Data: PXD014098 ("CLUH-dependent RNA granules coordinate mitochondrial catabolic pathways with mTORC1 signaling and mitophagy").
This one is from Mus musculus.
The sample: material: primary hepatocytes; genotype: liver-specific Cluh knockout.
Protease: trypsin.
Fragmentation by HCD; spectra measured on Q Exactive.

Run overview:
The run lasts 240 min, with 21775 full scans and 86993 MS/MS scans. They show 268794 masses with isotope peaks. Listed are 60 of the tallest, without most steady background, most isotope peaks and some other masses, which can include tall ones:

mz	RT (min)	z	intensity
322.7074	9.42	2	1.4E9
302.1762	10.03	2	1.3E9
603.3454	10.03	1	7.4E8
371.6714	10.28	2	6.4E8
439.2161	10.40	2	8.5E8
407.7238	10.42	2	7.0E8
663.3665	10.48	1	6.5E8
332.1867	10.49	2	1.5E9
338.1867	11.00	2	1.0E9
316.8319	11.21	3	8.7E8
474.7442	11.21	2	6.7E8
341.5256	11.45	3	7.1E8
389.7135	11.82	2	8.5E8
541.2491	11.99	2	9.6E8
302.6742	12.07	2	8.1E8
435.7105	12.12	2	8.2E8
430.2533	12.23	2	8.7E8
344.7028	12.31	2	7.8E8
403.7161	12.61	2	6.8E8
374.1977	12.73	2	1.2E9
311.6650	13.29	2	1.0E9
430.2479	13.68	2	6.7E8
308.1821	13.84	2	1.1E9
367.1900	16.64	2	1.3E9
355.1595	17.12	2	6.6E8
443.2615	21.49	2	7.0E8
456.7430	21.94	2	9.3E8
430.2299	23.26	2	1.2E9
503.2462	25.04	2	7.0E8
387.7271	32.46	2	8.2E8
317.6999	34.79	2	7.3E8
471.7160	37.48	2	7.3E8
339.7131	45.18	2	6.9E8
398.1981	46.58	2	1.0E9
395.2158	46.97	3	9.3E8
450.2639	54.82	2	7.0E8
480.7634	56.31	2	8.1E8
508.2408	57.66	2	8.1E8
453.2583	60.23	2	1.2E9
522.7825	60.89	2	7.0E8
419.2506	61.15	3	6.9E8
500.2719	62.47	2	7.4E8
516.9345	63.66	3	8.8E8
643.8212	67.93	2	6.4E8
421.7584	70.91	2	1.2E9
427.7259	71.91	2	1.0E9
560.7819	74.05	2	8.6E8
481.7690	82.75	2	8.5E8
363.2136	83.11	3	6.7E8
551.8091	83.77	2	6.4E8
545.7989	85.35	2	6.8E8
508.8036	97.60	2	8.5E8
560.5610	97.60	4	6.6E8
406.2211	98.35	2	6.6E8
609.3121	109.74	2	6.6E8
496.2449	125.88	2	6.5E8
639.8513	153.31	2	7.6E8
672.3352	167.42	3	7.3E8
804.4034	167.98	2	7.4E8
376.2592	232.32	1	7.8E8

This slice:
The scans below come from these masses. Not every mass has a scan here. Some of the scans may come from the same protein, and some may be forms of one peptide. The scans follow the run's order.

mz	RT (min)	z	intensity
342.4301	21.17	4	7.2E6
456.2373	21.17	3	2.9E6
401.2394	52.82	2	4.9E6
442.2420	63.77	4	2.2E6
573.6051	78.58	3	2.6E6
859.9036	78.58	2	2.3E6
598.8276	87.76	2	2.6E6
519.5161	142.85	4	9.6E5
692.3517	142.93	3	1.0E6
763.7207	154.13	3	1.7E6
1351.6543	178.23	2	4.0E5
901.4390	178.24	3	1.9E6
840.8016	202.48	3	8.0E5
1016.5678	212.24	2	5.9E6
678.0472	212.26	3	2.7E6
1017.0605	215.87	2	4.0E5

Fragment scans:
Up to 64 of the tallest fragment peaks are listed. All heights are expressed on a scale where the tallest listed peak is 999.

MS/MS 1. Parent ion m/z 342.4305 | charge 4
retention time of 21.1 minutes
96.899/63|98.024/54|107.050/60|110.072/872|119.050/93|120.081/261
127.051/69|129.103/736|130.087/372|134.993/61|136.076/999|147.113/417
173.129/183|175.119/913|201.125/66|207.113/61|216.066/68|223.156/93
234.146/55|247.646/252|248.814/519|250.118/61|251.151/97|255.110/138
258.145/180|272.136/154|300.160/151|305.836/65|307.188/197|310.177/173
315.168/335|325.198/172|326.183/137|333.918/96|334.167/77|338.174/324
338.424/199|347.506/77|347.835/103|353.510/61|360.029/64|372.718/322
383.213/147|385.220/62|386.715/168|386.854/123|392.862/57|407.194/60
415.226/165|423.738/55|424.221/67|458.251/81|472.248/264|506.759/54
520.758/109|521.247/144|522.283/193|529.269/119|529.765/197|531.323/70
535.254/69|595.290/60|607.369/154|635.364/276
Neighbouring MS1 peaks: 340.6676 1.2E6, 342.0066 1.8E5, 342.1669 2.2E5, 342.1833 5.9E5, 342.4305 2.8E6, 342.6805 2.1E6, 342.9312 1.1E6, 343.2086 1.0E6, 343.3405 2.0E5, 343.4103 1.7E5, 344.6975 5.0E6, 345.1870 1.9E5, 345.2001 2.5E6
ID: DRIHLHGNNYK (very high)
Source protein: Alpha-tocopherol transfer protein (Ttpa, Q8BWP5)
Assigned peaks: 147.113 -> y1 +K, 310.177 -> y2 +Y, 424.221 -> y3 +N, 595.290 -> y5 +GN, 272.136 -> b2 +DR, 385.220 -> b3 +I, 522.283 -> b4 +H, 635.364 -> b5 +L, 386.715 -> b6++ +H, 258.145 -> b6+++, 415.226 -> b7++ +G, 472.248 -> b8++ +N, 315.168 -> b8+++, 529.269 -> b9++ +N, 129.103 -> y1-H2O, 130.087 -> y1-NH3, 407.194 -> y3-NH3, 255.110 -> b2-NH3, 520.758 -> b9-NH3++, 607.369 -> a5, 338.174 -> parent-NH3++++, 223.156 -> IH-CO internal, 251.151 -> IH internal, 110.072 -> immonium H, 136.076 -> immonium Y, 338.424 -> parent-NH3++++ isotope

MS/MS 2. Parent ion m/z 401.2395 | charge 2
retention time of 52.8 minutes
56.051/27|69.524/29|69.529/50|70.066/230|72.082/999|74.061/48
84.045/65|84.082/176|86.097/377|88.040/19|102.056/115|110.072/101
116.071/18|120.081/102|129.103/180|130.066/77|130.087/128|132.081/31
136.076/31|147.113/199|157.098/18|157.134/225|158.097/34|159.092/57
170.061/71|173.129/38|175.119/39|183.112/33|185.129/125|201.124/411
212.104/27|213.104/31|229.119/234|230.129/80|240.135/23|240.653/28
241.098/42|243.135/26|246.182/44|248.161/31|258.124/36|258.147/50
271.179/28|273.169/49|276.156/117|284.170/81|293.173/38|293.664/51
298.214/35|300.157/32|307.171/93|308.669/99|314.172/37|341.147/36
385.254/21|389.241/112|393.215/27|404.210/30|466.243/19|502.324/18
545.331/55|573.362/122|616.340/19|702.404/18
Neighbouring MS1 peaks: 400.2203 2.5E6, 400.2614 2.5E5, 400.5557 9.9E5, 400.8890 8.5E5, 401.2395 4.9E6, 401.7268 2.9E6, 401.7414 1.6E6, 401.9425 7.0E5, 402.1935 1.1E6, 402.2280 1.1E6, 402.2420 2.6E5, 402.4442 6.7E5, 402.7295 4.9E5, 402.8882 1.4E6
ID: VEAILEK (high)
Source protein: BAG family molecular chaperone regulator 3 (Bag3, Q9JLV1)
Assigned peaks: 147.113 -> y1 +K, 276.156 -> y2 +E, 389.241 -> y3 +L, 502.324 -> y4 +I, 573.362 -> y5 +A, 702.404 -> y6 +E, 229.119 -> b2 +VE, 300.157 -> b3 +A, 129.103 -> y1-H2O, 130.087 -> y1-NH3, 258.147 -> y2-H2O, 201.124 -> a2, 157.134 -> AI-CO internal, 185.129 -> AI internal, 243.135 -> LE internal, 298.214 -> AIL internal, 314.172 -> EAI internal, 72.082 -> immonium V, 84.045 -> immonium E-H2O, 84.082 -> immonium K-NH3, 86.097 -> immonium L/I, 102.056 -> immonium E

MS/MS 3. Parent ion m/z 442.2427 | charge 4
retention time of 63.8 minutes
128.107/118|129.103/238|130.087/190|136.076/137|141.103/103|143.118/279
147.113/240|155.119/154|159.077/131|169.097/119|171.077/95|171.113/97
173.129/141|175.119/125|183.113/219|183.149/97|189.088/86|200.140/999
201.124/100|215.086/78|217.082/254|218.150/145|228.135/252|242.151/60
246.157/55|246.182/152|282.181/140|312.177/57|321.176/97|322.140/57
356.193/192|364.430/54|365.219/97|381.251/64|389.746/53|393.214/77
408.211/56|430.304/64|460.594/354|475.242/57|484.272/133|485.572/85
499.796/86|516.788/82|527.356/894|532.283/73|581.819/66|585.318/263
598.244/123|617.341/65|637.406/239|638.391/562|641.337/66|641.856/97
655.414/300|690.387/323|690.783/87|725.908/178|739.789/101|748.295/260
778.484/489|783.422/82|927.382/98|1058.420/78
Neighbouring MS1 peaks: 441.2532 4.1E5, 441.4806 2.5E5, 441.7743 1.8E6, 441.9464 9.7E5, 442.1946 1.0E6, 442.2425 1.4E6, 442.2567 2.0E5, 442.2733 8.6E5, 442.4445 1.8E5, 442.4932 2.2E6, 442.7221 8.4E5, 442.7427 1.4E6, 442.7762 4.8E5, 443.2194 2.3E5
ID: VTDAPIHTTRDELVAK (very high)
Source protein: CDKN2A-interacting protein (Cdkn2aip, Q8BI72)
Assigned peaks: 147.113 -> y1 +K, 218.150 -> y2 +A, 430.304 -> y4 +LV, 516.788 -> y9++, 585.318 -> y10++ +H, 641.856 -> y11++ +I, 690.387 -> y12++ +P, 460.594 -> y12+++, 725.908 -> y13++ +A, 484.272 -> y13+++, 783.422 -> y14++ +D, 201.124 -> b2 +VT, 129.103 -> y1-H2O, 130.087 -> y1-NH3, 200.140 -> y2-H2O, 183.113 -> b2-H2O, 173.129 -> a2, 282.181 -> API internal

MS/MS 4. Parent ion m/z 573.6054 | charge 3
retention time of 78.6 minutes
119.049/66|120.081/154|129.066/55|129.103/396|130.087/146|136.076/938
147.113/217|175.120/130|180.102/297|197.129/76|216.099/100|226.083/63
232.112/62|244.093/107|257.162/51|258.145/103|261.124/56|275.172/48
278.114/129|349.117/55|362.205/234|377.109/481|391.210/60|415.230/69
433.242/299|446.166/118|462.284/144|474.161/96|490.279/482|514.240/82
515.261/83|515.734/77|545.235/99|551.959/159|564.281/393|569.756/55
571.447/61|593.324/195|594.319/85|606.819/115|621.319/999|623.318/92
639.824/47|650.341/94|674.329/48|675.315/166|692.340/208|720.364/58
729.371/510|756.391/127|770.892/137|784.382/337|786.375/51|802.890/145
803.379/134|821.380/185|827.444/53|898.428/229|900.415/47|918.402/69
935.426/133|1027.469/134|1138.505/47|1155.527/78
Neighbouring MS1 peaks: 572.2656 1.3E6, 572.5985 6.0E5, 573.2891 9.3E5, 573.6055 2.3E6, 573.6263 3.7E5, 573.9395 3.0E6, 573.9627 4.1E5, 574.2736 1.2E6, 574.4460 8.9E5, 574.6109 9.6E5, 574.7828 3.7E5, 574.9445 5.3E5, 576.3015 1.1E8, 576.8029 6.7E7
ID: RFSVMYNEQMASQK (very high)
Source protein: UbiE1 (Tmt1a, Q1XG79)
Assigned peaks: 147.113 -> y1 +K, 275.172 -> y2 +Q, 362.205 -> y3 +S, 433.242 -> y4 +A, 564.281 -> y5 +M, 692.340 -> y6 +Q, 821.380 -> y7 +E, 935.426 -> y8 +N, 391.210 -> b3 +RFS, 490.279 -> b4 +V, 621.319 -> b5 +M, 784.382 -> b6 +Y, 898.428 -> b7 +N, 1027.469 -> b8 +E, 514.240 -> b8++, 1155.527 -> b9 +Q, 129.103 -> y1-H2O, 130.087 -> y1-NH3, 257.162 -> y2-H2O, 258.145 -> y2-NH3, 415.230 -> y4-H2O, 674.329 -> y6-H2O, 675.315 -> y6-NH3, 803.379 -> y7-H2O, 918.402 -> y8-NH3, 1138.505 -> b9-NH3, 569.756 -> b9-NH3++, 462.284 -> a4, 593.324 -> a5, 756.391 -> a6, 216.099 -> SQ internal, 226.083 -> NE-H2O internal, 244.093 -> NE internal, 278.114 -> YN internal, 120.081 -> immonium F, 136.076 -> immonium Y

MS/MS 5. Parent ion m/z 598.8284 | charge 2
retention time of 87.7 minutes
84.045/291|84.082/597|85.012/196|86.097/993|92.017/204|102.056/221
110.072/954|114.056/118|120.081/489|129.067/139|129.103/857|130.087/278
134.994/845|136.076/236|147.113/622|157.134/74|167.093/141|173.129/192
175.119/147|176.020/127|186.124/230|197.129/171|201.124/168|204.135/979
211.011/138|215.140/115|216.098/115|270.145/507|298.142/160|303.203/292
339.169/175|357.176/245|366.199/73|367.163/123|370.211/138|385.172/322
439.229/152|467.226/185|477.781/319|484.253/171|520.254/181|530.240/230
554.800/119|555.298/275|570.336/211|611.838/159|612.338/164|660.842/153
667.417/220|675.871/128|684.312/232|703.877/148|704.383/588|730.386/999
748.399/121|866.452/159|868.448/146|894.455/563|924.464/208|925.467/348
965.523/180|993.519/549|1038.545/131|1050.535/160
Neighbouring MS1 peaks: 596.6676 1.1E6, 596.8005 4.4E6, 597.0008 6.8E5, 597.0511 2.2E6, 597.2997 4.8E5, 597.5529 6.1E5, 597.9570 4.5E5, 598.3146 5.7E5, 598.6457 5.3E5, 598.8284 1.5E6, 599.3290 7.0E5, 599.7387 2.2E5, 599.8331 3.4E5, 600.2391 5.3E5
ID: (+42.01)-AEMRPGPLVGK (very high)
Source protein: Alpha-tocopherol transfer protein (Ttpa, Q8BWP5)
Assigned peaks: 147.113 -> y1 +K, 204.135 -> y2 +G, 303.203 -> y3 +V, 667.417 -> y7, 477.781 -> y9++ +MR, 114.056 -> b1 +(+42.01)-A, 530.240 -> b4 +EMR, 684.312 -> b6 +PG, 894.455 -> b8 +PL, 993.519 -> b9 +V, 1050.535 -> b10 +G, 129.103 -> y1-H2O, 130.087 -> y1-NH3, 186.124 -> y2-H2O, 866.452 -> a8, 965.523 -> a9, 84.045 -> immonium E-H2O, 84.082 -> immonium K-NH3, 86.097 -> immonium L/I, 102.056 -> immonium E

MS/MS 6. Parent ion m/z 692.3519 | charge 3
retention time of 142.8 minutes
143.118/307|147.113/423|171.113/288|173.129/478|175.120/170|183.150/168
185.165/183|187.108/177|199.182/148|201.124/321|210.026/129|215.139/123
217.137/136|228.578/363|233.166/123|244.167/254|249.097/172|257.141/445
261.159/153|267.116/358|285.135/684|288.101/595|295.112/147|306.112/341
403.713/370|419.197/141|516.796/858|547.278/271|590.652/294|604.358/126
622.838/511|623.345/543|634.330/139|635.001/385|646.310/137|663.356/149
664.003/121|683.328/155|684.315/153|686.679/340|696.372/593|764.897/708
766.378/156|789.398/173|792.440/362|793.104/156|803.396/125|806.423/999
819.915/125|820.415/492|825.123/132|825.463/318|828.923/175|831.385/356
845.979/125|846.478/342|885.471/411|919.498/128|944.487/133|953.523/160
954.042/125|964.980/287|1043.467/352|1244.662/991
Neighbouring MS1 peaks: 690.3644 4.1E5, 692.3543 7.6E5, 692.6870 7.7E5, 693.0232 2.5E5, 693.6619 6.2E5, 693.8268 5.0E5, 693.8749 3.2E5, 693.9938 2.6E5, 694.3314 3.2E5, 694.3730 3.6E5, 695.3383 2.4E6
ID: SSMLQHFPDILPREYGGK (very high)
Source protein: Alpha-tocopherol transfer protein (Ttpa, Q8BWP5)
Assigned peaks: 147.113 -> y1 +K, 261.159 -> y3 +GG, 806.423 -> y7, 403.713 -> y7++, 919.498 -> y8 +L, 516.796 -> y9++ +I, 1244.662 -> y11 +PD, 622.838 -> y11++, 696.372 -> y12++ +F, 764.897 -> y13++ +H, 828.923 -> y14++ +Q, 885.471 -> y15++ +L, 590.652 -> y15+++, 634.330 -> y16+++ +M, 306.112 -> b3 +SSM, 419.197 -> b4 +L, 684.315 -> b6 +QH, 831.385 -> b7 +F, 1043.467 -> b9 +PD, 964.980 -> b17++, 187.108 -> y2-NH3, 789.398 -> y7-NH3, 819.915 -> y14-H2O++, 820.415 -> y14-NH3++, 288.101 -> b3-H2O, 686.679 -> parent-NH3+++, 257.141 -> HF-CO internal, 285.135 -> HF internal, 623.345 -> y11++ isotope

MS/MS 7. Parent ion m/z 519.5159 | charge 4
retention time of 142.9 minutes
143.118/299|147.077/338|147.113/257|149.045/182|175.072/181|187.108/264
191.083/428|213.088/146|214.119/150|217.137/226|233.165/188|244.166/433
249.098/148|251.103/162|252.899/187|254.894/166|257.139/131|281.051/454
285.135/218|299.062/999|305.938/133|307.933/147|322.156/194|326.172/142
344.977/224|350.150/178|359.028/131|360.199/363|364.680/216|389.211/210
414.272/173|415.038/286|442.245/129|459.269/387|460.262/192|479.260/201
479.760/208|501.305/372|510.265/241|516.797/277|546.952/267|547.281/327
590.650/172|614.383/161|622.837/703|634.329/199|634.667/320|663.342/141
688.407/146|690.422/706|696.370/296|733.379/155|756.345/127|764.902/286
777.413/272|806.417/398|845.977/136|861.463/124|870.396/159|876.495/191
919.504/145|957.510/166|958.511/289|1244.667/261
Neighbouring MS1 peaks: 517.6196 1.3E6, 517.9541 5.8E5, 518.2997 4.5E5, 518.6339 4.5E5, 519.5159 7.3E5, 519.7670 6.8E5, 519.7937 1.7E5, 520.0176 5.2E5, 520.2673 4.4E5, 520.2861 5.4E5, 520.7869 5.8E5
The same neutral mass as scan 6, at another charge and at about the same time. Shared peaks include scan 6's y8, y9++, y11, y11++, y12++, y13++, y15+++ and y16+++.
ID: SSMLQHFPDILPREYGGK (very high)
Source protein: Alpha-tocopherol transfer protein (Ttpa, Q8BWP5)
Assigned peaks: 147.113 -> y1 +K, 806.417 -> y7, 919.504 -> y8 +L, 516.797 -> y9++ +I, 1244.667 -> y11 +PD, 622.837 -> y11++, 696.370 -> y12++ +F, 764.902 -> y13++ +H, 510.265 -> y13+++, 590.650 -> y15+++ +LQ, 634.329 -> y16+++ +M, 663.342 -> y17+++ +S, 175.072 -> b2 +SS, 187.108 -> y2-NH3, 147.077 -> a2, 326.172 -> PDI internal, 634.667 -> y16+++ isotope

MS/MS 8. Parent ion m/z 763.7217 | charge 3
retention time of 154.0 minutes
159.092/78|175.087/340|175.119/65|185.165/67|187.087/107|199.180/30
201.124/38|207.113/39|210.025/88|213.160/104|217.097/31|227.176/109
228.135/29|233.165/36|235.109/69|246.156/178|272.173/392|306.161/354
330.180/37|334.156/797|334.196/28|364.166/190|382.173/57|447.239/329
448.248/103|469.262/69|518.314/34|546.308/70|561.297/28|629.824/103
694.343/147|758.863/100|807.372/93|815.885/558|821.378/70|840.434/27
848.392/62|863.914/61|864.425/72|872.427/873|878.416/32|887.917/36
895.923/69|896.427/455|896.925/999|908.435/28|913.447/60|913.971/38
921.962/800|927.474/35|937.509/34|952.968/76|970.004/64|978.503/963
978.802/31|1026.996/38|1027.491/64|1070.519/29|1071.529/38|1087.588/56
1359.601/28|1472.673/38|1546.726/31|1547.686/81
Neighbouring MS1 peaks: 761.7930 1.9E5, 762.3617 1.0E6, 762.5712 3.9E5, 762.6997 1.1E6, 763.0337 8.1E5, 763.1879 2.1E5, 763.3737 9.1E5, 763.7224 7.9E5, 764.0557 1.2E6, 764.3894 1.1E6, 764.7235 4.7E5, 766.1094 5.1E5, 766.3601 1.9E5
ID: FWLVINEEGNMVTARQEPR (very high)
Source protein: Mitochondrial amidoxime-reducing component 1 (Mtarc1, Q9CW42)
Assigned peaks: 175.119 -> y1 +R, 272.173 -> y2 +P, 629.824 -> y11++, 694.343 -> y12++ +E, 758.863 -> y13++ +E, 815.885 -> y14++ +N, 872.427 -> y15++ +I, 921.962 -> y16++ +V, 978.503 -> y17++ +L, 334.156 -> b2 +FW, 447.239 -> b3 +L, 546.308 -> b4 +V, 840.434 -> y7-NH3, 807.372 -> y14-NH3++, 863.914 -> y15-NH3++, 913.447 -> y16-NH3++, 306.161 -> a2, 518.314 -> a4, 185.165 -> LV-CO internal, 201.124 -> VT internal, 213.160 -> LV internal, 228.135 -> IN internal, 159.092 -> immonium W

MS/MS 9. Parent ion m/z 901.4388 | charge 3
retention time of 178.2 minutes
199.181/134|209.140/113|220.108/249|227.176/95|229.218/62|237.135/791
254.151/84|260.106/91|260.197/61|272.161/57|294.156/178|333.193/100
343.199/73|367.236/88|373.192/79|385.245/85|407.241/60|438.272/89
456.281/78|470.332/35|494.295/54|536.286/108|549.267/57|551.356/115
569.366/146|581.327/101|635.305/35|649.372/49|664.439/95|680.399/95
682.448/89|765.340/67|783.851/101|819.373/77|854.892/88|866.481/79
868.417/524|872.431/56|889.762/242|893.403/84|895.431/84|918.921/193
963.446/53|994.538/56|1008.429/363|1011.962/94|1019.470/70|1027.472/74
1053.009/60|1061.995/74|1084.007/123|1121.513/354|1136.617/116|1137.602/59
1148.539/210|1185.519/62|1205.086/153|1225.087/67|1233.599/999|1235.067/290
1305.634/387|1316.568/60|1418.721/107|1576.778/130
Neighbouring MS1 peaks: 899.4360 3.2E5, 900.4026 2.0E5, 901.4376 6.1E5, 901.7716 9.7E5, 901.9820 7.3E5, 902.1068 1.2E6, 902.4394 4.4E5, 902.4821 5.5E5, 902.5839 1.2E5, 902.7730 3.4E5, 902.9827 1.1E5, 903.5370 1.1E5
ID: VHGLEIQGRDC(+57.02)GEDAAQWVSSFLK (very high)
Source protein: Mitochondrial amidoxime-reducing component 1 (Mtarc1, Q9CW42)
Assigned peaks: 260.197 -> y2 +LK, 494.295 -> y4 +SF, 581.327 -> y5 +S, 680.399 -> y6 +V, 866.481 -> y7 +W, 994.538 -> y8 +Q, 1136.617 -> y10 +AA, 963.446 -> y17++, 1027.472 -> y18++ +Q, 1084.007 -> y19++ +I, 1205.086 -> y21++ +LE, 1233.599 -> y22++ +G, 868.417 -> y23+++ +H, 237.135 -> b2 +VH, 294.156 -> b3 +G, 407.241 -> b4 +L, 536.286 -> b5 +E, 649.372 -> b6 +I, 783.851 -> b14++, 819.373 -> b15++ +A, 854.892 -> b16++ +A, 918.921 -> b17++ +Q, 1011.962 -> b18++ +W, 1148.539 -> b21++ +VSS, 1225.087 -> y22-NH3++, 209.140 -> a2, 895.431 -> parent-H2O+++
Apparently also in the isolation window: ILGTLALIDQSETDWK, charge 2, m/z 901.98; its peaks: 227.176 -> b2, 333.193 -> y2, 385.245 -> b4, 549.267 -> y4, 569.366 -> b6, 682.448 -> b7, 765.340 -> y6, 893.403 -> y7, 1008.429 -> y8, 1121.513 -> y9, 1305.634 -> y11, 1418.721 -> y12

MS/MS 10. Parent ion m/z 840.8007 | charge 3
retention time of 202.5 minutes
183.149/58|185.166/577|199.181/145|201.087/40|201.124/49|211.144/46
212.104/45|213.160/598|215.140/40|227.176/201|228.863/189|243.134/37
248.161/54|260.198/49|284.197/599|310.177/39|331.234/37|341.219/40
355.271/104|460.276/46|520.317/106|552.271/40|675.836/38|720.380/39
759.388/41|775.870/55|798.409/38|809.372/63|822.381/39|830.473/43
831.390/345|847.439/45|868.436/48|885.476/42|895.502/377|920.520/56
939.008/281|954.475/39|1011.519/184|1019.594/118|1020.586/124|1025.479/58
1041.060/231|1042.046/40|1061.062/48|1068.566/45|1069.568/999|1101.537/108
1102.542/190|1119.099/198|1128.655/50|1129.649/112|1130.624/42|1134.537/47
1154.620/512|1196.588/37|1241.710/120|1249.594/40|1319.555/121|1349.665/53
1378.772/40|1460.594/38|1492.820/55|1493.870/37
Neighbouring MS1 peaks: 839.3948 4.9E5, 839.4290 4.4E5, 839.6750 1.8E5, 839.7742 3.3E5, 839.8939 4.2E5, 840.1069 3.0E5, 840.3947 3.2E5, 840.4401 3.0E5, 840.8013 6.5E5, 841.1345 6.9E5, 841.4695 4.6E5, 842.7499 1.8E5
ID: LVAVGGFSPTVNHGELLNAAIEALK (very high)
Source protein: CDKN2A-interacting protein (Cdkn2aip, Q8BI72)
Assigned peaks: 260.198 -> y2 +LK, 331.234 -> y3 +A, 460.276 -> y4 +E, 1241.710 -> y12, 1378.772 -> y13 +H, 1492.820 -> y14 +N, 895.502 -> y17++ +PTV, 1041.060 -> y20++ +GFS, 1069.568 -> y21++ +G, 1119.099 -> y22++ +V, 1154.620 -> y23++ +A, 213.160 -> b2 +LV, 284.197 -> b3 +A, 939.008 -> b19++, 1061.062 -> y21-NH3++, 185.166 -> a2, 199.181 -> LL-CO internal, 201.087 -> EA internal, 201.124 -> TV internal, 215.140 -> EL-CO internal, 227.176 -> LL internal, 243.134 -> EL internal, 341.219 -> LLN internal

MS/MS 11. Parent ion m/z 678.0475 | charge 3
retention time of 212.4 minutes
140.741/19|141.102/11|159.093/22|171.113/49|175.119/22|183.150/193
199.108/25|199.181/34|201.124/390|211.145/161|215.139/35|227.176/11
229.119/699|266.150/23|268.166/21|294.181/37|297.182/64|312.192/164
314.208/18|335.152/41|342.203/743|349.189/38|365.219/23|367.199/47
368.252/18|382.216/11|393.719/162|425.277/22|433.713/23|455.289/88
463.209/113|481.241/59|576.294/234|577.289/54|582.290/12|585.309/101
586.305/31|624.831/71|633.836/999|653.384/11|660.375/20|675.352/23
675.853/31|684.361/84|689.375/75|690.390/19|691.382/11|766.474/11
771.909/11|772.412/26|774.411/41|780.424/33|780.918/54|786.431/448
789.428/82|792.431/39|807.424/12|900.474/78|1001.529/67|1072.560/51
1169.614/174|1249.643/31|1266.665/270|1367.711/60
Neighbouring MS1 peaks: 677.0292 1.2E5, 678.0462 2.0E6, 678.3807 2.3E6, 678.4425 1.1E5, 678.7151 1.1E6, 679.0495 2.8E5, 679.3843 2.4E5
ID: DLLLPITPPATNPLLQC(+57.02)R (very high)
Source protein: Mitochondrial amidoxime-reducing component 1 (Mtarc1, Q9CW42)
Assigned peaks: 175.119 -> y1 +R, 335.152 -> y2 +C(+57.02), 463.209 -> y3 +Q, 576.294 -> y4 +L, 689.375 -> y5 +L, 786.431 -> y6 +P, 393.719 -> y6++, 900.474 -> y7 +N, 1001.529 -> y8 +T, 1072.560 -> y9 +A, 1169.614 -> y10 +P, 585.309 -> y10++, 1266.665 -> y11 +P, 633.836 -> y11++, 1367.711 -> y12 +T, 684.361 -> y12++, 789.428 -> y14++ +PI, 229.119 -> b2 +DL, 342.203 -> b3 +L, 455.289 -> b4 +L, 766.474 -> b7 +PIT, 1249.643 -> y11-NH3, 624.831 -> y11-H2O++, 675.352 -> y12-H2O++, 675.853 -> y12-NH3++, 780.424 -> y14-H2O++, 780.918 -> y14-NH3++, 201.124 -> a2, 314.208 -> a3, 171.113 -> TP-CO internal, 183.150 -> LP-CO internal, 199.108 -> TP internal, 199.181 -> LL-CO internal, 211.145 -> LP internal, 215.139 -> IT internal, 227.176 -> LL internal, 266.150 -> PPA internal, 294.181 -> PIT-H2O internal, 312.192 -> PIT internal, 367.199 -> TPPA internal, 425.277 -> LPIT internal, 481.241 -> PPATN internal

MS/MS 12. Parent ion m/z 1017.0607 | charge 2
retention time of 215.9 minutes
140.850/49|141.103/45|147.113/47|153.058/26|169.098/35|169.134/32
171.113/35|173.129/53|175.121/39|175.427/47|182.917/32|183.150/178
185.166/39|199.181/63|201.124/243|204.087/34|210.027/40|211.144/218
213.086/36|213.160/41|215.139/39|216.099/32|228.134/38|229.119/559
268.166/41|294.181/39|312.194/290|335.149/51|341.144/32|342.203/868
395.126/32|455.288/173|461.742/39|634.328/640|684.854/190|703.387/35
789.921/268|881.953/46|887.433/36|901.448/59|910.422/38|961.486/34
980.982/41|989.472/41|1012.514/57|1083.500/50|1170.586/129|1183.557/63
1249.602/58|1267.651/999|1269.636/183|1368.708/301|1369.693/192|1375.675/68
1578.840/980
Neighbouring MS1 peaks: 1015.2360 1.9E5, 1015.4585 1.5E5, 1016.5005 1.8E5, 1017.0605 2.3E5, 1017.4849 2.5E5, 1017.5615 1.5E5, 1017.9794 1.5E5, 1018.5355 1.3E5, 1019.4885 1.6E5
Against scan 11, the neutral mass is about 0.99 Da heavier. Recurring here: that scan's b2, b3, b4, y1 and y2. Shifted by that mass, divided by the ion's charge: scan 11's y7 to 901.448, y10 to 1170.586, y11 to 1267.651, y11++ to 634.328, y12 to 1368.708.
ID: DLLLPITPPATNPLLQ(+0.98)C(+57.02)R (low) / DLLLPITPPATN(+0.98)PLLQC(+57.02)R (low)
The fragments leave the site open.
Source protein: Mitochondrial amidoxime-reducing component 1 (Mtarc1, Q9CW42)
Assigned peaks (top candidate): 175.121 -> y1 +R, 335.149 -> y2 +C(+57.02), 901.448 -> y7, 1170.586 -> y10 +PAT, 1267.651 -> y11 +P, 634.328 -> y11++, 1368.708 -> y12 +T, 684.854 -> y12++, 1578.840 -> y14 +PI, 789.921 -> y14++, 229.119 -> b2 +DL, 342.203 -> b3 +L, 455.288 -> b4 +L, 201.124 -> a2, 141.103 -> PA-CO internal, 169.098 -> PA internal, 183.150 -> LP-CO internal, 211.144 -> LP internal, 215.139 -> IT internal, 216.099 -> TN internal, 294.181 -> PIT-H2O internal, 312.194 -> PIT internal

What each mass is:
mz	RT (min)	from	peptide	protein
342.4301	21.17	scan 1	DRIHLHGNNYK	Ttpa
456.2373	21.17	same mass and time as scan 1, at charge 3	DRIHLHGNNYK	Ttpa
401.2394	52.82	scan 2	VEAILEK	Bag3
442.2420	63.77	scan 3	VTDAPIHTTRDELVAK	Cdkn2aip
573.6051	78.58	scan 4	RFSVMYNEQMASQK	Tmt1a
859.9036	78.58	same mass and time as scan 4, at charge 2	RFSVMYNEQMASQK	Tmt1a
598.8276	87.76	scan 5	(+42.01)-AEMRPGPLVGK	Ttpa
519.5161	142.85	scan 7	SSMLQHFPDILPREYGGK	Ttpa
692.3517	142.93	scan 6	SSMLQHFPDILPREYGGK	Ttpa
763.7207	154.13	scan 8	FWLVINEEGNMVTARQEPR	Mtarc1
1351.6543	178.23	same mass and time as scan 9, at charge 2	VHGLEIQGRDC(+57.02)GEDAAQWVSSFLK	Mtarc1
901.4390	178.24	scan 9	VHGLEIQGRDC(+57.02)GEDAAQWVSSFLK	Mtarc1
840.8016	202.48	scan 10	LVAVGGFSPTVNHGELLNAAIEALK	Cdkn2aip
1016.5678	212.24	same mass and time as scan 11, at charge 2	DLLLPITPPATNPLLQC(+57.02)R	Mtarc1
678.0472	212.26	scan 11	DLLLPITPPATNPLLQC(+57.02)R	Mtarc1
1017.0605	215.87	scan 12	DLLLPITPPATNPLLQ(+0.98)C(+57.02)R (site uncertain)	Mtarc1

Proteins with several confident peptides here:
- Scans 1, 5, 6 and 7: 3 peptides of Alpha-tocopherol transfer protein (Ttpa, Q8BWP5). These scans cover residues 2-12 and 220-248 of its 278 residues.
- Scans 3 and 10: 2 peptides of CDKN2A-interacting protein (Cdkn2aip, Q8BI72). These scans cover residues 102-117 and 434-458 of its 563 residues.
- Scans 8, 9, 11 and 12: 3 peptides of Mitochondrial amidoxime-reducing component 1 (Mtarc1, Q9CW42). These scans cover residues 96-114 and 136-177 of its 340 residues.